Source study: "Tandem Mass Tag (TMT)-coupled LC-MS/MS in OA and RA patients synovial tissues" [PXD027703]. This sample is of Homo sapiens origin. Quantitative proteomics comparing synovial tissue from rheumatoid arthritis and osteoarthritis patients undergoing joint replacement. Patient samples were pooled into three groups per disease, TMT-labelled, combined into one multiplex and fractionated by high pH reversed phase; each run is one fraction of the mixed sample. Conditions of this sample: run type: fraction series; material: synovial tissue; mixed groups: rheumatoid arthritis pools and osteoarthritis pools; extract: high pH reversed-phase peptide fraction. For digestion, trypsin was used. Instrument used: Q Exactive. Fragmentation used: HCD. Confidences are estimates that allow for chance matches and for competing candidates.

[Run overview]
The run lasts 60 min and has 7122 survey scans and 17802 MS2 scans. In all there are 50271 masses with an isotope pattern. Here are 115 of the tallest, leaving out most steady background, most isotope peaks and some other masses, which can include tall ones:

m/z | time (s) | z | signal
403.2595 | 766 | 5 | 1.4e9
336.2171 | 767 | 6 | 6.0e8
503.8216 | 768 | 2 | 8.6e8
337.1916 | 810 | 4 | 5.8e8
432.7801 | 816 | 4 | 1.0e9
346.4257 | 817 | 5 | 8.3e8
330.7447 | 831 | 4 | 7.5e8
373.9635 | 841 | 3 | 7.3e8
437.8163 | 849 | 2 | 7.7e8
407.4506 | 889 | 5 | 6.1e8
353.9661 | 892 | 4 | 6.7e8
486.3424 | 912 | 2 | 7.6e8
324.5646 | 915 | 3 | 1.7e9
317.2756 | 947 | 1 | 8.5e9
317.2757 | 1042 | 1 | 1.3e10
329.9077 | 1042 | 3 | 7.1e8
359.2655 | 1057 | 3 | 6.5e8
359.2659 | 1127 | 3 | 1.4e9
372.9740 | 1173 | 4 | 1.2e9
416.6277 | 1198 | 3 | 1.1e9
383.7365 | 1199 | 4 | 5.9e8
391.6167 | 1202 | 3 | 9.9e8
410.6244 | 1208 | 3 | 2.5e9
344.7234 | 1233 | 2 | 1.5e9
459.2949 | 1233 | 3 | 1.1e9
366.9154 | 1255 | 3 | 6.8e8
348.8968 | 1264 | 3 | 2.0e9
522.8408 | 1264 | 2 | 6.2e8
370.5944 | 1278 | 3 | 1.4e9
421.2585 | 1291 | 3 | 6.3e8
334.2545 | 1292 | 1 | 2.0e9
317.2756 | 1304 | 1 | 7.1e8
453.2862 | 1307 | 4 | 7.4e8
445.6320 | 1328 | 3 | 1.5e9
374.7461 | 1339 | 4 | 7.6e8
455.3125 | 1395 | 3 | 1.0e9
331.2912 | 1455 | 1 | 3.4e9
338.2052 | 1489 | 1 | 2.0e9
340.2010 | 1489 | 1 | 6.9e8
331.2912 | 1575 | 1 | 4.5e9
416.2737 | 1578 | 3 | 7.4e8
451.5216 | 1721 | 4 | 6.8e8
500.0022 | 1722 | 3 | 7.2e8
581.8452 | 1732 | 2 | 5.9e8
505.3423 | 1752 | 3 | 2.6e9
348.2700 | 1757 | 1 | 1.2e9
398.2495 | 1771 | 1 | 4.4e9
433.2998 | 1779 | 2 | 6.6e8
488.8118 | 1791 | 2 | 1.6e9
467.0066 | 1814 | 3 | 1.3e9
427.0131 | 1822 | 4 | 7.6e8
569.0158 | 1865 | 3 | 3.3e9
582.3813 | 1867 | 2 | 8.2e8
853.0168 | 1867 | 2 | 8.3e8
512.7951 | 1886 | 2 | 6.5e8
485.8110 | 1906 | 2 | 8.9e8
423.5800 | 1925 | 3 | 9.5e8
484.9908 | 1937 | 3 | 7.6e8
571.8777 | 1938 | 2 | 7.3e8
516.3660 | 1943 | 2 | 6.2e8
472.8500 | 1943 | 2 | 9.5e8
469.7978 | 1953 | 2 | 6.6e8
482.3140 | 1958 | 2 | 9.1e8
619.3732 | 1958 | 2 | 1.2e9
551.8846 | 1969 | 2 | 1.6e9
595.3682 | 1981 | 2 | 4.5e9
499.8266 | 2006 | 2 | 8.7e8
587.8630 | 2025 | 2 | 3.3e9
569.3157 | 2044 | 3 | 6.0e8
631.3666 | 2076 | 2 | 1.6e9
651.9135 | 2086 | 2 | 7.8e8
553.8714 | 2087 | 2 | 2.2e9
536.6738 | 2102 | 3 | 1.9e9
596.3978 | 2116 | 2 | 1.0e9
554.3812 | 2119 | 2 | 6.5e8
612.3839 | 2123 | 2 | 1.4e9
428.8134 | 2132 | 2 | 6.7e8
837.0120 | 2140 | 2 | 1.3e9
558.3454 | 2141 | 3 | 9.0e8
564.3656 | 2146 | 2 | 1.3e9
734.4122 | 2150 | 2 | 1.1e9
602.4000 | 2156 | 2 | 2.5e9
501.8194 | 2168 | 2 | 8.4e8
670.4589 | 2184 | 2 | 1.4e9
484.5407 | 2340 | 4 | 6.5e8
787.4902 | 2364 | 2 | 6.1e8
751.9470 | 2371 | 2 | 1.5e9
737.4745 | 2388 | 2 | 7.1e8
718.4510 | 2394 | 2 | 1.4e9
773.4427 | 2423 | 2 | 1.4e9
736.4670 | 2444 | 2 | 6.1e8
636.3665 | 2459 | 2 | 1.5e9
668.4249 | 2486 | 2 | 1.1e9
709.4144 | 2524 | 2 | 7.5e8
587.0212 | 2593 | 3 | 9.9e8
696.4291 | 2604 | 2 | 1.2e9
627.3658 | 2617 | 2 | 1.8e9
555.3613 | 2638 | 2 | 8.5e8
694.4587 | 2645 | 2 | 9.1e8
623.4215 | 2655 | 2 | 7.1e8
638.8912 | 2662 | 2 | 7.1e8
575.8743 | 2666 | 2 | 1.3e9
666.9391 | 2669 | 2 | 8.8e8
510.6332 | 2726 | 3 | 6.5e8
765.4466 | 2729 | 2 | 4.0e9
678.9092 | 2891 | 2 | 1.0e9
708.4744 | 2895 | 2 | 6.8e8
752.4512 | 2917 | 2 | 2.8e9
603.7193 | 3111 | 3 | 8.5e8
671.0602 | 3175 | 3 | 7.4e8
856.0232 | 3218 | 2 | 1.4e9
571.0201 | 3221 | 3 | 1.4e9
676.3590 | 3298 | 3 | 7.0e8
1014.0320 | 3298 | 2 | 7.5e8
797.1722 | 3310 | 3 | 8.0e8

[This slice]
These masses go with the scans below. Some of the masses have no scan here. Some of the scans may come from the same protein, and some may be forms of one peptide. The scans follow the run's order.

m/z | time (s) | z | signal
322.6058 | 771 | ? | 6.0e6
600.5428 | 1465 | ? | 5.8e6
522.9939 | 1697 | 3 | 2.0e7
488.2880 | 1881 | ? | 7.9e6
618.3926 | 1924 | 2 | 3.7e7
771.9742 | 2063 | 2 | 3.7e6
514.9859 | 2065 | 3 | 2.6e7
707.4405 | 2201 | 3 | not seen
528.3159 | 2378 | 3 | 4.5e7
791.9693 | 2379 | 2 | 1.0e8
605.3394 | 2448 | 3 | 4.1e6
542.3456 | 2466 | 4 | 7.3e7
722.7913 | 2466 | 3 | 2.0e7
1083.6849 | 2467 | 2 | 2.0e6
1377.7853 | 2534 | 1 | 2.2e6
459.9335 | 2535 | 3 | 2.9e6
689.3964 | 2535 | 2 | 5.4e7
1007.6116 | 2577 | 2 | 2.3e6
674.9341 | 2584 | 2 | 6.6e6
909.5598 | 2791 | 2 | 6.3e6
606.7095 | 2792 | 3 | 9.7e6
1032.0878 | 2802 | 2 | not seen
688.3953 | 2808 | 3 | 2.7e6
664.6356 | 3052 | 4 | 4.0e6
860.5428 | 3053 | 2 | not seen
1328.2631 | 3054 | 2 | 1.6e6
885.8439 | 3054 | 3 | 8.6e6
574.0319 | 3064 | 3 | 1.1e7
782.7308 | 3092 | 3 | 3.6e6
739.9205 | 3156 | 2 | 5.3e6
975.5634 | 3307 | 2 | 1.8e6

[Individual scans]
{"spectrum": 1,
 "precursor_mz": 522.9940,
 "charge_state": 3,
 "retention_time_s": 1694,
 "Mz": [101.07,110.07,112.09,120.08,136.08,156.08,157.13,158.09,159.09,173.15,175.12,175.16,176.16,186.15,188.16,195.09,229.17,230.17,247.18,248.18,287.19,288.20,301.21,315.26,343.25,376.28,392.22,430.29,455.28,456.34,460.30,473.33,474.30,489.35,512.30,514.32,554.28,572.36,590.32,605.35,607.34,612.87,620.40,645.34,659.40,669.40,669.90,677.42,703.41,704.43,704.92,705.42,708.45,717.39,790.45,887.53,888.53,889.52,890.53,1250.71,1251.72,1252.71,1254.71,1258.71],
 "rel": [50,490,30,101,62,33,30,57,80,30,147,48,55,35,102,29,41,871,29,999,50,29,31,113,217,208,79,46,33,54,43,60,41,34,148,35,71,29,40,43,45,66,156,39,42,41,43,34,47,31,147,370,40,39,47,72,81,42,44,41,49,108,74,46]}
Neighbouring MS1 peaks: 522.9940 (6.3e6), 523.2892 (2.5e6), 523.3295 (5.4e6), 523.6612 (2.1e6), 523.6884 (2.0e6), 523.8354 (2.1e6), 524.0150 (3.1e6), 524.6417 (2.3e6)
Candidates, best first:
* [TMT6plex]-LSC[Carbamidomethyl]K[TMT6plex]PFK[TMT6plex] [90%]
Source protein: Polypeptide N-acetylgalactosaminyltransferase 2 (GALNT2, Q10471)
Labelled peaks: cleaved tag 230.17; b1 343.25; y1 376.28; y3 620.40; a1 315.26; imm F 120.08; y6++ 612.87; b2 430.29; b4++ 474.30; b3 590.32

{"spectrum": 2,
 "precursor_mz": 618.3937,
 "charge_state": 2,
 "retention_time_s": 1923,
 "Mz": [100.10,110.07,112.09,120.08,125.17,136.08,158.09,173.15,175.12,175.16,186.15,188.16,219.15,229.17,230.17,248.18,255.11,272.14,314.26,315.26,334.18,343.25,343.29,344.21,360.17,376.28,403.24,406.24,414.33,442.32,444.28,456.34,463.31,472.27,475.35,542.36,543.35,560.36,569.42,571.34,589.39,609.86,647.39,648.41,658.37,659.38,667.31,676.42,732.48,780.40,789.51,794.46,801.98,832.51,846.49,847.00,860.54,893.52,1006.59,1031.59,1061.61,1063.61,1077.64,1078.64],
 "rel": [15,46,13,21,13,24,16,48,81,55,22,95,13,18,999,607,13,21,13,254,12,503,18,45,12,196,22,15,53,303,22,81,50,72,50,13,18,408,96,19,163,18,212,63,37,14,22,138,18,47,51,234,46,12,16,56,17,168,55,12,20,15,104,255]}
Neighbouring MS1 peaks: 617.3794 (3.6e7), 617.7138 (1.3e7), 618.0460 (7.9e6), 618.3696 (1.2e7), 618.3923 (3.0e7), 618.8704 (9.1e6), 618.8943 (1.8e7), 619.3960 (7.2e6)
Candidates, best first:
* [TMT6plex]-LVFSPSK[TMT6plex] [99%]
Source protein: Alpha-2-macroglobulin (A2M, P01023)
Labelled peaks: cleaved tag 230.17; b1 343.25; y3 560.36; b2 442.32; a1 315.26; y5 794.46; y4 647.39; y1 376.28; y6 893.52; b3 589.39; b4 676.42; a2 414.33; y2 463.31; imm F 120.08; internal VFS 334.18

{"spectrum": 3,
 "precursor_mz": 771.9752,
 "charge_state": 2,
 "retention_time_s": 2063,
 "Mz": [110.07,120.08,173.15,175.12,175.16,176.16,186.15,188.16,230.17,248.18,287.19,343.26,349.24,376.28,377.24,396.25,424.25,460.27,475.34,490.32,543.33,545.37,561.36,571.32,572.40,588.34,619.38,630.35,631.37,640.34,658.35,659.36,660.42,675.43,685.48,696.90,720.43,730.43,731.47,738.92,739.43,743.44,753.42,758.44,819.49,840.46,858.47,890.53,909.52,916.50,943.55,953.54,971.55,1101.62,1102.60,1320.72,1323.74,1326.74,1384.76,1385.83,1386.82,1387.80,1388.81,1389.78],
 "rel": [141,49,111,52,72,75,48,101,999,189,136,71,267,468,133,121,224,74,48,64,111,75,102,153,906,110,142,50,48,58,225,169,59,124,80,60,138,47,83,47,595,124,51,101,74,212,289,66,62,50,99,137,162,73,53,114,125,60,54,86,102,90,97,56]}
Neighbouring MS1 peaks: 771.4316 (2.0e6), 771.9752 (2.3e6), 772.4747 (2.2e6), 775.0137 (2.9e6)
Candidates, best first:
* [TMT6plex]-GHFSISIPVK[TMT6plex] [99%]
Source protein: Alpha-2-macroglobulin (A2M, P01023)
Labelled peaks: cleaved tag 230.17; y3 572.40; y1 376.28; b6 858.47; b4 658.35; b2 424.25; b6-H2O 840.46; b7 971.55; b3 571.32; imm H 110.07; b7-H2O 953.54; b1 287.19; a2 396.25; a3 543.33; a7 943.55; y4 685.48; b4-H2O 640.34; b5-H2O 753.42; a4 630.35; imm F 120.08; y2 475.34
Probable co-eluting peptide: [TMT6plex]-FM[Oxidation]QAVTGWK[TMT6plex] (2+, m/z 771.43): y3 619.38; y4 720.43; y5 819.49; y6 890.53

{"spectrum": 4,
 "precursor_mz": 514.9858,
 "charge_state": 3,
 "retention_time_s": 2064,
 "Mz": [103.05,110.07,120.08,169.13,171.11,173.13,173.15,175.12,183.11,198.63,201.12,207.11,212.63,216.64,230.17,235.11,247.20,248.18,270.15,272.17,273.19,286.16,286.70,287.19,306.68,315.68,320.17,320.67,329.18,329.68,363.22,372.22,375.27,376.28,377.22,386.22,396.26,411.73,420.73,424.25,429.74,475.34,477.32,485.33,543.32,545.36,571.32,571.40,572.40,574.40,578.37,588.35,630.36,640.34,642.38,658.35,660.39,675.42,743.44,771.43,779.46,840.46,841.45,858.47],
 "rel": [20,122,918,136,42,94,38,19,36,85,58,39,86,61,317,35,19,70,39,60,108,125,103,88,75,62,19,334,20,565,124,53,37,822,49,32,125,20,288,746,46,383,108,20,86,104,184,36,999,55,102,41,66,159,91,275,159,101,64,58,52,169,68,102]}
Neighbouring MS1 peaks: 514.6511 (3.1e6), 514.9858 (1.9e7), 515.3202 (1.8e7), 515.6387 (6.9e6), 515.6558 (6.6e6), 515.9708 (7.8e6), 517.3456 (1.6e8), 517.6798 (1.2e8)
Same neutral mass as scan 3, in a different charge state and at about the same time. Recurring here: that scan's b1, b2, b3, b4, b6, y1, y2 and y3.
Candidates, best first:
* [TMT6plex]-GHFSISIPVK[TMT6plex] [99%]
Source protein: Alpha-2-macroglobulin (A2M, P01023)
Labelled peaks: y3 572.40; imm F 120.08; y1 376.28; b2 424.25; b4++ 329.68; y2 475.34; b4-H2O++ 320.67; cleaved tag 230.17; b6-H2O++ 420.73; b4 658.35; b3 571.32; b6-H2O 840.46; b4-H2O 640.34; a2 396.26; b3++ 286.16; imm H 110.07; y3++ 286.70; b6 858.47; internal SI-CO 173.13; b1 287.19; a3 543.32; b2++ 212.63; a5 743.44; internal SI 201.12; b5 771.43; b5-H2O++ 377.22; b6++ 429.74; internal FS-CO 207.11; internal SI-H2O 183.11; internal FS 235.11; b5++ 386.22

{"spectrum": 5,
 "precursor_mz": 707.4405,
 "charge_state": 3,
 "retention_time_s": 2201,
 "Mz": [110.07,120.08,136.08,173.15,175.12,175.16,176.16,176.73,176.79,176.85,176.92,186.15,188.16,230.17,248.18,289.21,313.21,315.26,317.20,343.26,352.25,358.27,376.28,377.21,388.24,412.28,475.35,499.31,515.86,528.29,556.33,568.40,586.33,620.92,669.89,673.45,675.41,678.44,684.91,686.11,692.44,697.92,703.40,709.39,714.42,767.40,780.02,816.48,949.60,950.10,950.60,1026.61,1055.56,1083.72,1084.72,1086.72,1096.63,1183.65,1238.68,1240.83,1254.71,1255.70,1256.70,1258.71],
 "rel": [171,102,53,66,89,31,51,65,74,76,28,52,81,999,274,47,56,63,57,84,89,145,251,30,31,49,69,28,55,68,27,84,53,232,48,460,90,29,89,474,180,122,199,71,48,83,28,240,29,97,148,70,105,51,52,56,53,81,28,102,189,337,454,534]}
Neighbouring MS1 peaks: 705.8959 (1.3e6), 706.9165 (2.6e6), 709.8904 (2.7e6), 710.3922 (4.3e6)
Candidates, best first:
* [TMT6plex]-M[Oxidation]VSGFIPLK[TMT6plex]PTVK[TMT6plex] [99%]
Source protein: Alpha-2-macroglobulin (A2M, P01023) (or a close relative)
Labelled peaks: cleaved tag 230.17; p-CH4SO+++ 686.11; y4 673.45; y1 376.28; b6-CH4SO 816.48; y7++ 620.92; b5-CH4SO 703.40; y1-H2O 358.27; imm F 120.08; b5 767.40; y2 475.35; y5++ 515.86; b2-CH4SO 412.28; b1 377.21; b4-CH4SO 556.33

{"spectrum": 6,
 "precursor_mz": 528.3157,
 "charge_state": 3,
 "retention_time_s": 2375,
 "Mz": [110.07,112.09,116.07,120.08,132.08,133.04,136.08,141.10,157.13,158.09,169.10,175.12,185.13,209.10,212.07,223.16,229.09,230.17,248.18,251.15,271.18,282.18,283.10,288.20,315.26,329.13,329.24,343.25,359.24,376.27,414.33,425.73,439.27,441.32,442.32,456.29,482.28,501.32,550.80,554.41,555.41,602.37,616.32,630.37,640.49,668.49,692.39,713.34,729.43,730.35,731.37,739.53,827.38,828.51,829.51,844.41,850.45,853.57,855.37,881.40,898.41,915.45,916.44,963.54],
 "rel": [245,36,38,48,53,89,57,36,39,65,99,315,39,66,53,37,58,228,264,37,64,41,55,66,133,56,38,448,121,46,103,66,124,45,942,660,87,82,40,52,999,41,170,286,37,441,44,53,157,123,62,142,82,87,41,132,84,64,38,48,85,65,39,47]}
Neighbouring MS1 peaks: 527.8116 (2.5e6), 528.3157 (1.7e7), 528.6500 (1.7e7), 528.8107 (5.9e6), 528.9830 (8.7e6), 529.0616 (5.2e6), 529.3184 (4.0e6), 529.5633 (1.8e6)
Candidates, best first:
* [TMT6plex]-LVILANNC[Carbamidomethyl]PALR [99%]
Source protein: Large ribosomal subunit protein eL30 (RPL30, P62888)
Labelled peaks: b3 555.41; b2 442.32; y4 456.29; b1 343.25; b4 668.49; y1 175.12; cleaved tag 230.17; y5 616.32; b5 739.53; a1 315.26; y7 844.41; y4-NH3 439.27; y3 359.24; a2 414.33; internal PA 169.10; imm C(cam) 133.04; y8-NH3 898.41; y7-NH3 827.38; y2 288.20; y1-NH3 158.09; y8 915.45; y2-NH3 271.18; b6 853.57; internal NN 229.09; internal C[Carbamidomethyl]PA 329.13; y6-NH3 713.34; internal PAL 282.18; internal LA-CO 157.13; internal LA 185.13; a4 640.49; imm R-NH3 112.09; internal PA-CO 141.10

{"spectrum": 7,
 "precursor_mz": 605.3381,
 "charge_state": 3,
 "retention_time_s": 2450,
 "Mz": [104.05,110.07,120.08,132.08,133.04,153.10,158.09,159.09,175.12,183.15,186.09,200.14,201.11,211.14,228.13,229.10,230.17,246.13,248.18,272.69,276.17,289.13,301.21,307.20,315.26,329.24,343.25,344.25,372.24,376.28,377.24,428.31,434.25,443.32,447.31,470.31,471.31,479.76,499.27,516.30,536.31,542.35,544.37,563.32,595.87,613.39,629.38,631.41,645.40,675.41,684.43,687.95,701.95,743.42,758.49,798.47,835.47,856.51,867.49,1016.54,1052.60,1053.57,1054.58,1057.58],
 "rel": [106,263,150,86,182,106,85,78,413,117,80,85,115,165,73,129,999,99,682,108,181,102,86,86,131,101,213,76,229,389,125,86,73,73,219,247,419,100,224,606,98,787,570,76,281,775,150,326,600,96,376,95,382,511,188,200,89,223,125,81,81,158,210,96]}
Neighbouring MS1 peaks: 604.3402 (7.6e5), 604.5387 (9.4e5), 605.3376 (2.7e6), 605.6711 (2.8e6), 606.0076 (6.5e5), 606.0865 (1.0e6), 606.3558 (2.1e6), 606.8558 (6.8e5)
Candidates, best first:
* [TMT6plex]-AAVAAANC[Carbamidomethyl]INIPLMR [99%]
Source protein: Sideroflexin-3 (SFXN3, Q9BWM7) (or a close relative)
Labelled peaks: cleaved tag 230.17; b4 542.35; b5 613.39; y4 516.30; y6 743.42; b3 471.31; y1 175.12; b6 684.43; b2 372.24; y4-NH3 499.27; y7 856.51; b7 798.47; imm C(cam) 133.04; b9-H2O 1053.57; y5 629.38; imm M 104.05; y2-NH3 289.13; b1 301.21; y1-NH3 158.09; y8 1016.54; a2 344.25; a3 443.32

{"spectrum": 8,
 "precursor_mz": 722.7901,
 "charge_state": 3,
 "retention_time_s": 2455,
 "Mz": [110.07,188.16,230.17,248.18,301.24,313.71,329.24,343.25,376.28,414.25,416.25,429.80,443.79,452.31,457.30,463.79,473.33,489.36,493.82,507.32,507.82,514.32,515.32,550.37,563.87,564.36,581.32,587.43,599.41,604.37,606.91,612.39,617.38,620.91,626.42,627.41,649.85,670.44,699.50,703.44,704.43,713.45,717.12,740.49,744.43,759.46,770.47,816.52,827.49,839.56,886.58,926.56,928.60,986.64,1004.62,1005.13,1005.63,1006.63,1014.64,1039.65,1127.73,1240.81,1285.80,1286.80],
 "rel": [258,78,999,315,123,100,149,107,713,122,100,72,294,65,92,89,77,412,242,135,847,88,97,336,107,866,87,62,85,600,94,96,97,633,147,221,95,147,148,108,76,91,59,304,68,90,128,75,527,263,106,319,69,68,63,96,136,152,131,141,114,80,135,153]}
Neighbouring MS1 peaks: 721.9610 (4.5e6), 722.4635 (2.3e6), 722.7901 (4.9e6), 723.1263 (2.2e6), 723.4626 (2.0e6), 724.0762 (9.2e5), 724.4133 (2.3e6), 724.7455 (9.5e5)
Candidates, best first:
* [TMT6plex]-K[TMT6plex]GLEQLLVGGSHLK[TMT6plex] [99%]
Source protein: Collagen alpha-1(VI) chain (COL6A1, P12109)
Labelled peaks: cleaved tag 230.17; b6++ 564.36; b5++ 507.82; y1 376.28; b7++ 620.91; y6 827.49; y2 489.36; y7 926.56; b4++ 443.79; imm H 110.07; y3 626.42; b8++ 670.44; y8 1039.65; b5 1014.64; y5 770.47; y6++ 414.25; b6 1127.73; b4 886.58; y3++ 313.71; b7-NH3++ 612.39; y4 713.45; y7++ 463.79; b7 1240.81; a5 986.64; b1 587.43; p-NH3+++ 717.12

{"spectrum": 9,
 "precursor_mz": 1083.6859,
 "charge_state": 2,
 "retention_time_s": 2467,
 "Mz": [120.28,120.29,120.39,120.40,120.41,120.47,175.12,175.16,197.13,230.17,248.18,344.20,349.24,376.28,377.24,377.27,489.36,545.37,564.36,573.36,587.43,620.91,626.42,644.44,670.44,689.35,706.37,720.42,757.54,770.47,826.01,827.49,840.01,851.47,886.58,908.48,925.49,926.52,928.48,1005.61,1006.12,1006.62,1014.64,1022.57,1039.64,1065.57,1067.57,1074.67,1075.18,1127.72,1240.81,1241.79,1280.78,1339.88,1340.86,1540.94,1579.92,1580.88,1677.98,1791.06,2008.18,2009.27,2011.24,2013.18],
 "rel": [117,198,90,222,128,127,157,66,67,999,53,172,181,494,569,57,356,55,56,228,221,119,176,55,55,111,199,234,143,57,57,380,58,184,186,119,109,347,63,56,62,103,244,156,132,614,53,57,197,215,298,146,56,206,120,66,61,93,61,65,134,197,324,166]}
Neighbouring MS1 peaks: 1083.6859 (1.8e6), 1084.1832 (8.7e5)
The same neutral mass as scan 8, at another charge and at about the same time. Recurring here: scan 8's b7++, b8++, y1, y2, y3, y5, y6 and y8.
Candidates, best first:
* [TMT6plex]-K[TMT6plex]GLEQLLVGGSHLK[TMT6plex] [99%]
Source protein: Collagen alpha-1(VI) chain (COL6A1, P12109)
Labelled peaks: cleaved tag 230.17; y1 376.28; y6 827.49; y2 489.36; b7 1240.81; b5 1014.64; b1 587.43; b6 1127.72; b8 1339.88; p-NH3++ 1075.18; b4 886.58; y3 626.42; b3 757.54; y8 1039.64; b7++ 620.91; b11 1540.94; b13 1791.06; y13 1579.92; b12 1677.98; y5 770.47; p-H2O++ 1074.67; y10 1280.78; b8++ 670.44; b2 644.44

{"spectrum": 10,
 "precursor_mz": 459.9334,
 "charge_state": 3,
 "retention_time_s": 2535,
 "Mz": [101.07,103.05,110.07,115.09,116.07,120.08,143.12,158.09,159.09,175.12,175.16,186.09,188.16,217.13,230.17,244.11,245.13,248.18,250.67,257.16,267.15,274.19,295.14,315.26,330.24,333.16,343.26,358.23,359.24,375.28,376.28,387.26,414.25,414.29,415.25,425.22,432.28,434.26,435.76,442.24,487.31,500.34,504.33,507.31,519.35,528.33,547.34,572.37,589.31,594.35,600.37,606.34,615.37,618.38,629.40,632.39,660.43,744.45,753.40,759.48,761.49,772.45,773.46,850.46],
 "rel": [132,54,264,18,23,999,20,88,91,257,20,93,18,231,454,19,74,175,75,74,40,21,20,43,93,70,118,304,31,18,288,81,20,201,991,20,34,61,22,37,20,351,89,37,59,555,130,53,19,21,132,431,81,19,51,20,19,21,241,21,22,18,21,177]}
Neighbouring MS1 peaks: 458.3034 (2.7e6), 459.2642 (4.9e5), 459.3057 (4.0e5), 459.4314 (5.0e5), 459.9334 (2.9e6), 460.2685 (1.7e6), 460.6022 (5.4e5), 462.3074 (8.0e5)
Candidates, best first:
* [TMT6plex]-QGIPFFGQVR [99%]
Source protein: Alpha-2-macroglobulin (A2M, P01023)
Labelled peaks: imm F 120.08; b2 415.25; b3 528.33; cleaved tag 230.17; y5 606.34; a3 500.34; b1 358.23; y1 175.12; y6 753.40; internal PF-CO 217.13; y7 850.46; imm Q 101.07; a1 330.24; internal GQ 186.09; y1-NH3 158.09; a2 387.26; y2-NH3 257.16; internal PF 245.13; internal FGQ 333.16; internal FF-CO 267.15; y4-NH3 442.24; y2 274.19; internal FF 295.14; y5-NH3 589.31; b5 772.45

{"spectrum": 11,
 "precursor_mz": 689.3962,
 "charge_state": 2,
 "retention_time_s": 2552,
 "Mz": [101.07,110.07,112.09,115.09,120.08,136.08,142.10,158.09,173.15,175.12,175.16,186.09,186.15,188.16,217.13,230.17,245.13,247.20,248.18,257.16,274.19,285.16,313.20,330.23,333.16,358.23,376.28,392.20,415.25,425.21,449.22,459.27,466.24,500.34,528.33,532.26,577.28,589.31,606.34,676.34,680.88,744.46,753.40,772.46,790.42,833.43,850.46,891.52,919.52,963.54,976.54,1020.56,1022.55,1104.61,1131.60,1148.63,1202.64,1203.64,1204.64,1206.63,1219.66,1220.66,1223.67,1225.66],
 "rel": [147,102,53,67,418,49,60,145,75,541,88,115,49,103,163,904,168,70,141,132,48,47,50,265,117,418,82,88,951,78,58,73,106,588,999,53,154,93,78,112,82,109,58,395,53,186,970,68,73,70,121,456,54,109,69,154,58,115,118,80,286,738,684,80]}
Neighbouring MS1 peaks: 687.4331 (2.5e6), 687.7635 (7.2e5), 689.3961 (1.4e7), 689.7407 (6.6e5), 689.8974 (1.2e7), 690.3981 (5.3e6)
Same neutral mass as scan 10, in a different charge state and at about the same time. The peaks in common include scan 10's b2, b3, b5, y1, y2, y5, y6 and y7.
Candidates, best first:
* [TMT6plex]-QGIPFFGQVR [99%]
Source protein: Alpha-2-macroglobulin (A2M, P01023)
Labelled peaks: b3 528.33; y7 850.46; b2 415.25; cleaved tag 230.17; a3 500.34; y1 175.12; y9 1020.56; imm F 120.08; b1 358.23; b5 772.46; a1 330.23; y7-NH3 833.43; internal PF 245.13; internal PF-CO 217.13; internal PFFGQ 577.28; imm Q 101.07; y1-NH3 158.09; y2-NH3 257.16; b7 976.54; internal FGQ 333.16; internal GQ 186.09; internal PFFGQV 676.34; b8 1104.61; a5 744.46; y5-NH3 589.31; internal PFF 392.20; p-NH3++ 680.88; y5 606.34; y4 459.27; b6 919.52; y8 963.54; a6 891.52; y6 753.40; internal PFFG 449.22; imm R-NH3 112.09; y2 274.19; internal GQV 285.16

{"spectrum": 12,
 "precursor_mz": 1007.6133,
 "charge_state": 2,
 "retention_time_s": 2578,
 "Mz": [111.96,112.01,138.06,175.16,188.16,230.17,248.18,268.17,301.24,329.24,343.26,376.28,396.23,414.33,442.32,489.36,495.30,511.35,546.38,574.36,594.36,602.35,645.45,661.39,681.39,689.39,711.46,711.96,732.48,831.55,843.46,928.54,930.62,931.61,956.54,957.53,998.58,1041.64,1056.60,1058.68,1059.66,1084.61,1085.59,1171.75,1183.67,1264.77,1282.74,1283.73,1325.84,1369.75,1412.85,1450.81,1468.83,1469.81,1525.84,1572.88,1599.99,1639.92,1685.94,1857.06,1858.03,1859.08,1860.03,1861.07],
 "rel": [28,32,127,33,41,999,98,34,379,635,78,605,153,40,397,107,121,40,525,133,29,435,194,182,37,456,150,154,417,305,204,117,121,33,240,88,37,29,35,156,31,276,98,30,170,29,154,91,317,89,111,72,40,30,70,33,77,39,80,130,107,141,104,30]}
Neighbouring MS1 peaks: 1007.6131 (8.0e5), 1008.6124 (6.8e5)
Candidates, best first:
* [TMT6plex]-VLC[Carbamidomethyl]SPGIQVVSVGIK[TMT6plex] [99%]
Source protein: Collagen alpha-1(VI) chain (COL6A1, P12109)
Labelled peaks: cleaved tag 230.17; b1 329.24; y1 376.28; y3 546.38; b4 689.39; b3 602.35; y5 732.48; b2 442.32; a1 301.24; y11 1325.84; y6 831.55; b8 1084.61; b7 956.54; b6 843.46; y4 645.45; a4 661.39; b9 1183.67; y8 1058.68; b10 1282.74; internal PGIQ 396.23; a3 574.36; y7 930.62; internal PGIQV 495.30; y12 1412.85; y2 489.36; b11 1369.75; b12-H2O 1450.81; b13 1525.84; a2 414.33; b12 1468.83; a8 1056.60; internal PGI 268.17; y13 1572.88; y9 1171.75; internal PGIQVV 594.36; y8-NH3 1041.64

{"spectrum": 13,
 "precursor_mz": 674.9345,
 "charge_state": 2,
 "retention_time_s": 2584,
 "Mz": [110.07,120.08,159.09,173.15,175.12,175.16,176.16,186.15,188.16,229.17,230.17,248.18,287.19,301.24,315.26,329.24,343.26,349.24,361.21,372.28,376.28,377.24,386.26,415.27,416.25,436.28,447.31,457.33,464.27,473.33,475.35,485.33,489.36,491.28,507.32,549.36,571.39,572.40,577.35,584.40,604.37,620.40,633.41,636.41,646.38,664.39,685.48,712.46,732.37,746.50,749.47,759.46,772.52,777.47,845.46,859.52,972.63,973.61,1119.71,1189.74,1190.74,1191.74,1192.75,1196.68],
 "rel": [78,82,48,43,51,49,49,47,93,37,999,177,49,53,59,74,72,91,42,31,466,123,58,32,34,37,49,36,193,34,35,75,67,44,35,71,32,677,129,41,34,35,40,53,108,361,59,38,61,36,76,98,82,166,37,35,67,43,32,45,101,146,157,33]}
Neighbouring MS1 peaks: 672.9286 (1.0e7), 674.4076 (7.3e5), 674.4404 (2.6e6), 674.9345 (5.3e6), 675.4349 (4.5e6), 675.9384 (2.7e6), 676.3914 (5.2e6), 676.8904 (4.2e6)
Compared with scan 4, this peptide measures about 194.08 Da lighter. The peaks in common include that scan's y1, y2 and y3. Shifted by that mass: that scan's b3 to 377.24 (b1 here), b4 to 464.27 (b2 here), b5 to 577.35 (b3 here), b6 to 664.39 (b4 here).
Candidates, best first:
* [TMT6plex]-FSISIPVK[TMT6plex] [99%]
Source protein: Alpha-2-macroglobulin (A2M, P01023)
Labelled peaks: cleaved tag 230.17; y3 572.40; y1 376.28; b4 664.39; b2 464.27; b5 777.47; b3 577.35; b1 377.24; b4-H2O 646.38; b5-H2O 759.46; a1 349.24; imm F 120.08; y5 772.52; a5 749.47; a3 549.36; y7 972.63; y4 685.48; a2 436.28; y2-H2O 457.33; y2 475.35

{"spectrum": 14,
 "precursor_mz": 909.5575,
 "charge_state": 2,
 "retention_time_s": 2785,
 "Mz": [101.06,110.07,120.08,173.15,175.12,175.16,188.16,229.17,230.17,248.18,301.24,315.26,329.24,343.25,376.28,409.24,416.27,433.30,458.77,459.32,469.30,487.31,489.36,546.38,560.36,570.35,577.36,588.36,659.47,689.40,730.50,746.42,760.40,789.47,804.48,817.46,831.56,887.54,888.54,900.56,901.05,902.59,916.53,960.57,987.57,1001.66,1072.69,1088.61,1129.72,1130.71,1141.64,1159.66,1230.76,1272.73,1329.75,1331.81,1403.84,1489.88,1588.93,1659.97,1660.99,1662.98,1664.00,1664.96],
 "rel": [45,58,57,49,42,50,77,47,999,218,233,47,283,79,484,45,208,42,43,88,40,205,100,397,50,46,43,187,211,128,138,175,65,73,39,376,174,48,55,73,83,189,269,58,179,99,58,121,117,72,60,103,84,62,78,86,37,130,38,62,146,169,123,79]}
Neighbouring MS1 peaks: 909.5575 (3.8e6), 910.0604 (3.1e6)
Candidates, best first:
* [TMT6plex]-VSATTGAVATALGLK[TMT6plex] [99%]
Source protein: Sideroflexin-3 (SFXN3, Q9BWM7)
Labelled peaks: cleaved tag 230.17; y1 376.28; y3 546.38; b7 817.46; b1 329.24; b8 916.53; a1 301.24; y4 659.47; b2 416.27; b3 487.31; y7 902.59; b4 588.36; b9 987.57; b6 746.42; y6 831.56; y5 730.50; y14 1489.88; b5 689.40; b10 1088.61; y10 1129.72; b11 1159.66; y2 489.36; y8 1001.66; a3 459.32; y12 1331.81; y11 1230.76; p-NH3++ 901.05; b13 1329.75; p-H2O++ 900.56; a7 789.47; b12 1272.73; b11-H2O 1141.64; y9 1072.69; a8 888.54; a4 560.36

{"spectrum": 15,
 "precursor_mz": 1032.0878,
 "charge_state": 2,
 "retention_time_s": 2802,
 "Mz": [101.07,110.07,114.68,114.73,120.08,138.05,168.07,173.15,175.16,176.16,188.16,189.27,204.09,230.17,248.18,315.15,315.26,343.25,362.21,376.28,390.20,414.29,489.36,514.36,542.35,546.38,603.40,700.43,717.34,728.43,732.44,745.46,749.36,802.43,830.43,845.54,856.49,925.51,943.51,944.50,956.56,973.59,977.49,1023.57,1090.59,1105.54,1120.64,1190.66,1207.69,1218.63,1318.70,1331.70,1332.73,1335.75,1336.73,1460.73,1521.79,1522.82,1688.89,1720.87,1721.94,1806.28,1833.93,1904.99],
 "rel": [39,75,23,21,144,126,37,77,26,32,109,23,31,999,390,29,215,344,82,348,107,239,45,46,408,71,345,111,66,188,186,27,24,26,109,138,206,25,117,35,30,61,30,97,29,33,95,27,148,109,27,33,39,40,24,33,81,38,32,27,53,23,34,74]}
Candidates, best first:
* [TMT6plex]-IAQWQSFQLEGGLK[TMT6plex] [99%]
Source protein: Alpha-2-macroglobulin (A2M, P01023)
Labelled peaks: cleaved tag 230.17; b3 542.35; y1 376.28; y4 603.40; b1 343.25; b2 414.29; a1 315.26; b5 856.49; b4 728.43; y5 732.44; y9 1207.69; imm F 120.08; y6 845.54; b6 943.51; a4 700.43; b8 1218.63; p-NH3++ 1023.57; y3 546.38; y7 973.59; a3 514.36; y2 489.36; y10 1335.75; imm Q 101.07; y7-NH3 956.56; internal QW 315.15; b7 1090.59; y9-NH3 1190.66; b6-H2O 925.51

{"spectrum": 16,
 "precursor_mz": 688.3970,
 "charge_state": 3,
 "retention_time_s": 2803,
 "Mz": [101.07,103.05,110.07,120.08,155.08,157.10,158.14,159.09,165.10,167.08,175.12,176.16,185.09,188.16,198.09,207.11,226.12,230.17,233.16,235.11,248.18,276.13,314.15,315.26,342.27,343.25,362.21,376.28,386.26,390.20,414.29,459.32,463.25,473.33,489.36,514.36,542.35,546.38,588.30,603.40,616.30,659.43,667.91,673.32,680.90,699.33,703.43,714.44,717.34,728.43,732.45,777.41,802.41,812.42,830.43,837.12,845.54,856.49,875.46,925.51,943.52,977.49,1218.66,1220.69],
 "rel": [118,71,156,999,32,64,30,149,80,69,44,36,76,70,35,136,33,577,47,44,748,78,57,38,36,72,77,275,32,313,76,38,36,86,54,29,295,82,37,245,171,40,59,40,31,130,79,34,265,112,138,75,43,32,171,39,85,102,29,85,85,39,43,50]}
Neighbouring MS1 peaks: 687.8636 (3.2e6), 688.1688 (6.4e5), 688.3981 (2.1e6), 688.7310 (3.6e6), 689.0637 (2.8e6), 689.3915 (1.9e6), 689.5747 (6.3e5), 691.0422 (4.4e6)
Same neutral mass as scan 15, at another charge and at about the same time. Recurring here: that scan's b5, b6, y1, y2, y3, y4, y5 and y6.
Candidates, best first:
* [TMT6plex]-IAQWQSFQLEGGLK[TMT6plex] [99%]
Source protein: Alpha-2-macroglobulin (A2M, P01023)
Labelled peaks: imm F 120.08; cleaved tag 230.17; b3 542.35; y1 376.28; y4 603.40; imm W 159.09; y5 732.45; imm Q 101.07; b4 728.43; b5 856.49; y6 845.54; b6-H2O 925.51; b6 943.52; y3 546.38; b2 414.29; b1 343.25; y2 489.36; a1 315.26; y5-H2O 714.44; a3 514.36

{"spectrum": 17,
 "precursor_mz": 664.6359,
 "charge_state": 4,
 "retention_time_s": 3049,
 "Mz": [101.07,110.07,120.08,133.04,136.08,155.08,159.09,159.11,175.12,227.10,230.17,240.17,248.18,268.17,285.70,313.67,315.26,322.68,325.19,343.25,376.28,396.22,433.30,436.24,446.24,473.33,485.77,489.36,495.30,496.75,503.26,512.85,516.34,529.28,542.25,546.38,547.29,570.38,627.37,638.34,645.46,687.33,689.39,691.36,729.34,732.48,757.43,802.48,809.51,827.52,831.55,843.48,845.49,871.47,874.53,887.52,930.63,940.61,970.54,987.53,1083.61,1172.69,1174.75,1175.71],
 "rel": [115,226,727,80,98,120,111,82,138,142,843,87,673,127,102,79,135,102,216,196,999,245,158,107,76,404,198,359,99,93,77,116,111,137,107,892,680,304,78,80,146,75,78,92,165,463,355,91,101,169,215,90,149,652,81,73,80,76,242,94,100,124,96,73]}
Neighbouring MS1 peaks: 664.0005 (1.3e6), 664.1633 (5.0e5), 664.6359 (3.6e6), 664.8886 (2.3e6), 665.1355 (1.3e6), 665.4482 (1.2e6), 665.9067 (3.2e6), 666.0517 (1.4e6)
Against scan 12, the neutral mass is about 641.30 Da heavier. Shared peaks include that scan's y1, y2, y3, y4, y5, y6 and y7. Shifted by that mass: scan 12's b1 to 970.54 (b7 here), b2 to 1083.61 (b8 here).
Candidates, best first:
* [TMT6plex]-DTTPLNVLC[Carbamidomethyl]SPGIQVVSVGIK[TMT6plex] [99%]
Source protein: Collagen alpha-1(VI) chain (COL6A1, P12109)
Labelled peaks: y1 376.28; y3 546.38; cleaved tag 230.17; b3 547.29; b6 871.47; y5 732.48; y2 489.36; b5 757.43; internal PGIQ 396.22; b7 970.54; internal PLN 325.19; y6 831.55; y4 645.46; b3-H2O 529.28; internal PGI 268.17; internal PG 155.08; imm Q 101.07; b8 1083.61; internal PGIQV 495.30; a6 843.48; y7 930.63; imm C(cam) 133.04; b2 446.24

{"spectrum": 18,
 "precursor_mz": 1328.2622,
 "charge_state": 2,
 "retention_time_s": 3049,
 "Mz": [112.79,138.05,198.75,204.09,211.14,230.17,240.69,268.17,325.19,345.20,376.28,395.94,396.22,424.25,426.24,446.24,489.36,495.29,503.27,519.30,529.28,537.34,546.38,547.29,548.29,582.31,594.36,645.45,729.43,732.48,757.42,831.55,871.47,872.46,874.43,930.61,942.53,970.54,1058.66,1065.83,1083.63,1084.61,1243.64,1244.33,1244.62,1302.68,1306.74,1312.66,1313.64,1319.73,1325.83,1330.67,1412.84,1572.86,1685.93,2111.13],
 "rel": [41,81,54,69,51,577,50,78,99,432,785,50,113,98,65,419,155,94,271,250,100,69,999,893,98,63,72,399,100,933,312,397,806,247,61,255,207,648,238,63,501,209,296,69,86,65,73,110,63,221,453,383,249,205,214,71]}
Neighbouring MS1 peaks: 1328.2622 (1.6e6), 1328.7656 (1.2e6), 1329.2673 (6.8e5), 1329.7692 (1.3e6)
The same neutral mass as scan 17, in a different charge state and at about the same time. The peaks in common include that scan's b8, y1, y2, y3, y4, y5, y6 and y7.
Candidates, best first:
* [TMT6plex]-DTTPLNVLC[Carbamidomethyl]SPGIQVVSVGIK[TMT6plex] [99%]
Source protein: Collagen alpha-1(VI) chain (COL6A1, P12109)
Labelled peaks: y3 546.38; y5 732.48; b3 547.29; b6 871.47; y1 376.28; b7 970.54; cleaved tag 230.17; b8 1083.63; y11 1325.83; b1 345.20; b2 446.24; y4 645.45; y6 831.55; b10 1330.67; b5 757.42; b9 1243.64; y7 930.61; a3 519.30; y8 1058.66; p-NH3++ 1319.73; y2 489.36; internal PGIQ 396.22; b10-H2O 1312.66; b3-H2O 529.28; a5 729.43; internal PLN 325.19; internal PLNV 424.25; internal PGIQV 495.29; internal PGI 268.17; internal PGIQVV 594.36; internal PLNVL 537.34; b10-NH3 1313.64; internal PL 211.14

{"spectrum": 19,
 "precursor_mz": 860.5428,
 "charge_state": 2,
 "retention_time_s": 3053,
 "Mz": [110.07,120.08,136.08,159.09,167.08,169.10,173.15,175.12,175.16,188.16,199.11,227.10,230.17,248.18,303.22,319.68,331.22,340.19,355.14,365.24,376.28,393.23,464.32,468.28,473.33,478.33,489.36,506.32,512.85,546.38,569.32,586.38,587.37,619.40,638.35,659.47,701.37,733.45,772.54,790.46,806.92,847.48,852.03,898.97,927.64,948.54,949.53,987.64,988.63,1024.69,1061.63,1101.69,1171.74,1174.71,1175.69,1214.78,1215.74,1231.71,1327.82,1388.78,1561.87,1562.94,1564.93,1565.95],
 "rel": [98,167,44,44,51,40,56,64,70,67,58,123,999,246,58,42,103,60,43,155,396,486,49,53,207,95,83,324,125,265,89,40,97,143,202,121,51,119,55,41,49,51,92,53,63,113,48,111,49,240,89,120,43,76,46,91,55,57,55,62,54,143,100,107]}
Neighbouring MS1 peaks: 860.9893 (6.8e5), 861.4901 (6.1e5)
Candidates, best first:
* [TMT6plex]-YILNGGTLLGLK[TMT6plex] [99%]
Source protein: Alpha-2-macroglobulin (A2M, P01023)
Labelled peaks: cleaved tag 230.17; b1 393.23; y1 376.28; b2 506.32; y3 546.38; a1 365.24; b3 619.40; y4 659.47; y9 1101.69; b4 733.45; b7 948.54; y8 987.64; a2 478.33; p-NH3++ 852.03; y10 1214.78; b8 1061.63; y2 489.36; b9 1174.71; y5 772.54; b6 847.48; imm Y 136.08; b5 790.46

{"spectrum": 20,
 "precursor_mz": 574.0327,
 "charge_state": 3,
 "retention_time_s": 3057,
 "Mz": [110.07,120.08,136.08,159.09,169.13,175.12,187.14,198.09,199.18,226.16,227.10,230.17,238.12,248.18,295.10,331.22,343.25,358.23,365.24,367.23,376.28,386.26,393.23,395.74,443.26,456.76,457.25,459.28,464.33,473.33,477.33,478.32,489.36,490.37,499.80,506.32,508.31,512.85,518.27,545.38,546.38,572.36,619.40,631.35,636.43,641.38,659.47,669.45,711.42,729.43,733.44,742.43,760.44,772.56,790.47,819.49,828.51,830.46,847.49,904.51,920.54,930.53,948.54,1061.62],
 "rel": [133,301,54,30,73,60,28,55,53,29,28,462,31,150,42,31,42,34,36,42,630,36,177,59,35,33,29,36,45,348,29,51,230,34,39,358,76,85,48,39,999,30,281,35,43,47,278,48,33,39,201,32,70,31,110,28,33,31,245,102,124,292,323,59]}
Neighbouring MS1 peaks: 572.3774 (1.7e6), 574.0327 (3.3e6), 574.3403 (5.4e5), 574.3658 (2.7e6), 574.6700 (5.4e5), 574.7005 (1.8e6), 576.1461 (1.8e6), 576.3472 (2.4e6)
Same neutral mass as scan 19, in a different charge state and at about the same time. Shared peaks include scan 19's b5, b6, b7, b8, y1, y2, y3 and y4.
Candidates, best first:
* [TMT6plex]-YILNGGTLLGLK[TMT6plex] [99%]
Source protein: Alpha-2-macroglobulin (A2M, P01023)
Labelled peaks: y3 546.38; y1 376.28; cleaved tag 230.17; b2 506.32; b7 948.54; b7-H2O 930.53; b3 619.40; y4 659.47; b6 847.49; y2 489.36; b4 733.44; b1 393.23; a7 920.54; b5 790.47; b8 1061.62; imm Y 136.08; a2 478.32; a1 365.24; b6-NH3 830.46; a6 819.49

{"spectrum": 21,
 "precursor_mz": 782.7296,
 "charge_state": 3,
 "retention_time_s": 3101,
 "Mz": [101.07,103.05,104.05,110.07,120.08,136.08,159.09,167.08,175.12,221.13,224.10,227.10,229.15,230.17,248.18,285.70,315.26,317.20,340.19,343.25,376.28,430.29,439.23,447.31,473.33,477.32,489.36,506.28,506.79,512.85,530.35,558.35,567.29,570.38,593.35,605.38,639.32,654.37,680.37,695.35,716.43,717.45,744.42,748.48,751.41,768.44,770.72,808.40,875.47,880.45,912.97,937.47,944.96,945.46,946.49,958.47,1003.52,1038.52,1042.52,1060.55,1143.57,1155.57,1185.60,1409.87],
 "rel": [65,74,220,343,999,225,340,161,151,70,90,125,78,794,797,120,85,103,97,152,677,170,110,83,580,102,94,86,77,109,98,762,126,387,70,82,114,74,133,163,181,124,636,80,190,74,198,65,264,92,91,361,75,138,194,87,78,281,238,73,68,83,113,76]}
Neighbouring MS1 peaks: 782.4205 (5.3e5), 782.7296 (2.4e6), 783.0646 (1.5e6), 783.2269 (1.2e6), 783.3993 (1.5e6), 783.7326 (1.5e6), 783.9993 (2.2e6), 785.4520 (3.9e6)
Candidates, best first:
* [TMT6plex]-SLQWMAGGTFTGEALQYTR [99%]
Source protein: Collagen alpha-1(VI) chain (COL6A1, P12109)
Labelled peaks: imm F 120.08; cleaved tag 230.17; b3 558.35; b4 744.42; y8 937.47; imm W 159.09; y9 1038.52; b5 875.47; imm Y 136.08; imm M 104.05; y6 751.41; a4 716.43; b2 430.29; y1 175.12; y5 680.37; y4 567.29; y10 1185.60; y3 439.23; b1 317.20; a3 530.35; y7 880.45; b7 1003.52; b8 1060.55; b9-H2O 1143.57; imm Q 101.07

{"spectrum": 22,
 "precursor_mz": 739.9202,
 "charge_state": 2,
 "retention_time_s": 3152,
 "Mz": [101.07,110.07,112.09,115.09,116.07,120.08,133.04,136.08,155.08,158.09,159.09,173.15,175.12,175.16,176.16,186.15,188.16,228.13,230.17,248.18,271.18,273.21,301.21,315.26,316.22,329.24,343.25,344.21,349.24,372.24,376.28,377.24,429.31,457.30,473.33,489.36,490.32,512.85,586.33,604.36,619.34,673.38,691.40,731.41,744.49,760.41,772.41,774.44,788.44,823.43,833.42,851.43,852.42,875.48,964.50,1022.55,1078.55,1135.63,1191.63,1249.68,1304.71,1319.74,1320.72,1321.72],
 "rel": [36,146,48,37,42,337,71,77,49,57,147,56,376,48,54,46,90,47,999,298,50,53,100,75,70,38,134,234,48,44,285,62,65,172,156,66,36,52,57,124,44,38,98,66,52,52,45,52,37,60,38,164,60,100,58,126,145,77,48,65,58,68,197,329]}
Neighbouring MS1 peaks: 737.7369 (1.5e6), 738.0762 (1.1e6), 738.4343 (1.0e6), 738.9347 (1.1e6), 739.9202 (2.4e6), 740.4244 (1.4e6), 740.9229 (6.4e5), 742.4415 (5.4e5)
Candidates, best first:
* [TMT6plex]-NLFSC[Carbamidomethyl]INLLR [99%]
Source protein: Striatin-interacting protein 1 (STRIP1, Q5VSL9) (or a close relative)
Labelled peaks: cleaved tag 230.17; y1 175.12; imm F 120.08; b1 344.21; b2 457.30; b5 851.43; b7 1078.55; y8 1022.55; b3 604.36; y7 875.48; b4 691.40; y9 1135.63; imm C(cam) 133.04; a1 316.22; p-NH3++ 731.41; a2 429.31; a5 823.43; b9 1304.71; b6 964.50; y1-NH3 158.09; y2-NH3 271.18; b8 1191.63; imm R-NH3 112.09; b4-H2O 673.38; b5-H2O 833.42; y6 788.44

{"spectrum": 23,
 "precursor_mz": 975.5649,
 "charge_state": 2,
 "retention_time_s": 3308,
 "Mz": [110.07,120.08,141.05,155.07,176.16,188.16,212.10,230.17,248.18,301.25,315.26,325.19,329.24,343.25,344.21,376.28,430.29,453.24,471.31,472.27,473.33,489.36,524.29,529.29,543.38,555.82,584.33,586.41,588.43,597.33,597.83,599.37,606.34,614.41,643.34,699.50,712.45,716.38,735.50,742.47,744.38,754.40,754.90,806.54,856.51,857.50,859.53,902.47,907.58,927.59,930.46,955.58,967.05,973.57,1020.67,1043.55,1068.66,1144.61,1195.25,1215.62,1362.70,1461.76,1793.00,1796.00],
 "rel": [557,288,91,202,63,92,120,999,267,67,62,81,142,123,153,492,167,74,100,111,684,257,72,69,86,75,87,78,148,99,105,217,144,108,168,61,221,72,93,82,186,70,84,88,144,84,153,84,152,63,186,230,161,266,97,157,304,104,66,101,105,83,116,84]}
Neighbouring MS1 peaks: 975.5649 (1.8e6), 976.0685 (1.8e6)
Candidates, best first:
* [TMT6plex]-NQGNTWLTAFVLK[TMT6plex] [99%]
Source protein: Alpha-2-macroglobulin (A2M, P01023) (or a close relative)
Labelled peaks: cleaved tag 230.17; y1 376.28; imm F 120.08; y2 489.36; b5 744.38; b6 930.46; b4 643.34; p-NH3++ 967.05; b7 1043.55; b1 344.21; y6 907.58; y3 588.43; b2 472.27; b10 1362.70; b8 1144.61; b9 1215.62; y7 1020.67; y4 735.50; y5 806.54; a6 902.47; b11 1461.76; a5 716.38; b3 529.29

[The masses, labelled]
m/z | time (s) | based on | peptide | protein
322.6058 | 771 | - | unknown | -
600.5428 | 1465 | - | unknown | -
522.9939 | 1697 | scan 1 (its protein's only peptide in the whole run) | [TMT6plex]-LSC[Carbamidomethyl]K[TMT6plex]PFK[TMT6plex] | GALNT2 (rests on one peptide)
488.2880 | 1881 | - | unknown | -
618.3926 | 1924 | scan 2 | [TMT6plex]-LVFSPSK[TMT6plex] | A2M
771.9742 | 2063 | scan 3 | [TMT6plex]-GHFSISIPVK[TMT6plex] | A2M
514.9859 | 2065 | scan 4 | [TMT6plex]-GHFSISIPVK[TMT6plex] | A2M
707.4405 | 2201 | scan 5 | [TMT6plex]-M[Oxidation]VSGFIPLK[TMT6plex]PTVK[TMT6plex] | A2M (or a close relative)
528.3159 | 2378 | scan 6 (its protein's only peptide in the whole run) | [TMT6plex]-LVILANNC[Carbamidomethyl]PALR | RPL30 (rests on one peptide)
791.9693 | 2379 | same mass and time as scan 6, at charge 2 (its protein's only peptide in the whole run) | [TMT6plex]-LVILANNC[Carbamidomethyl]PALR | RPL30 (rests on one peptide)
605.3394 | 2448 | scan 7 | [TMT6plex]-AAVAAANC[Carbamidomethyl]INIPLMR | SFXN3 (or a close relative)
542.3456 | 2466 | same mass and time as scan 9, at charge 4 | [TMT6plex]-K[TMT6plex]GLEQLLVGGSHLK[TMT6plex] | COL6A1
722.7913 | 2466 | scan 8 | [TMT6plex]-K[TMT6plex]GLEQLLVGGSHLK[TMT6plex] | COL6A1
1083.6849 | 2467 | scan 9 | [TMT6plex]-K[TMT6plex]GLEQLLVGGSHLK[TMT6plex] | COL6A1
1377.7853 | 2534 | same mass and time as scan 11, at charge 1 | [TMT6plex]-QGIPFFGQVR | A2M
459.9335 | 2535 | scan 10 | [TMT6plex]-QGIPFFGQVR | A2M
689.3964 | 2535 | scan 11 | [TMT6plex]-QGIPFFGQVR | A2M
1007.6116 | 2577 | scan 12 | [TMT6plex]-VLC[Carbamidomethyl]SPGIQVVSVGIK[TMT6plex] | COL6A1
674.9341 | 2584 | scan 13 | [TMT6plex]-FSISIPVK[TMT6plex] | A2M
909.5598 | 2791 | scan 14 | [TMT6plex]-VSATTGAVATALGLK[TMT6plex] | SFXN3
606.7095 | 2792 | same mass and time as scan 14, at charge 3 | [TMT6plex]-VSATTGAVATALGLK[TMT6plex] | SFXN3
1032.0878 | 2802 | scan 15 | [TMT6plex]-IAQWQSFQLEGGLK[TMT6plex] | A2M
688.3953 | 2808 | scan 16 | [TMT6plex]-IAQWQSFQLEGGLK[TMT6plex] | A2M
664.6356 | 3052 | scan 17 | [TMT6plex]-DTTPLNVLC[Carbamidomethyl]SPGIQVVSVGIK[TMT6plex] | COL6A1
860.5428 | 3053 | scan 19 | [TMT6plex]-YILNGGTLLGLK[TMT6plex] | A2M
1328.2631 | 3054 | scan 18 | [TMT6plex]-DTTPLNVLC[Carbamidomethyl]SPGIQVVSVGIK[TMT6plex] | COL6A1
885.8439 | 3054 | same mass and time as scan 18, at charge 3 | [TMT6plex]-DTTPLNVLC[Carbamidomethyl]SPGIQVVSVGIK[TMT6plex] | COL6A1
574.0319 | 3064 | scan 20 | [TMT6plex]-YILNGGTLLGLK[TMT6plex] | A2M
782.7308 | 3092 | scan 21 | [TMT6plex]-SLQWMAGGTFTGEALQYTR | COL6A1
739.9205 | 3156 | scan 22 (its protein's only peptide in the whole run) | [TMT6plex]-NLFSC[Carbamidomethyl]INLLR | STRIP1 (or a close relative) (rests on one peptide)
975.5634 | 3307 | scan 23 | [TMT6plex]-NQGNTWLTAFVLK[TMT6plex] | A2M (or a close relative)

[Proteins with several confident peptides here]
- Scans 2, 3, 4, 5, 10, 11, 13, 15, 16, 19, 20 and 23: 8 peptides of Alpha-2-macroglobulin (A2M, P01023). These scans cover residues 175-188, 361-370, 450-456, 480-491, 522-531, 1035-1047 and 1385-1397 of its 1474 residues. 2 of the peptides could also come from a close relative.
- Scans 7 and 14: 2 peptides of Sideroflexin-3 (SFXN3, Q9BWM7). These scans cover residues 151-165 and 182-196 of its 321 residues. 1 of the peptides could also come from a close relative.
- Scans 8, 9, 12, 17, 18 and 21: 4 peptides of Collagen alpha-1(VI) chain (COL6A1, P12109). These scans cover residues 135-148, 693-711 and 737-757 of its 1028 residues.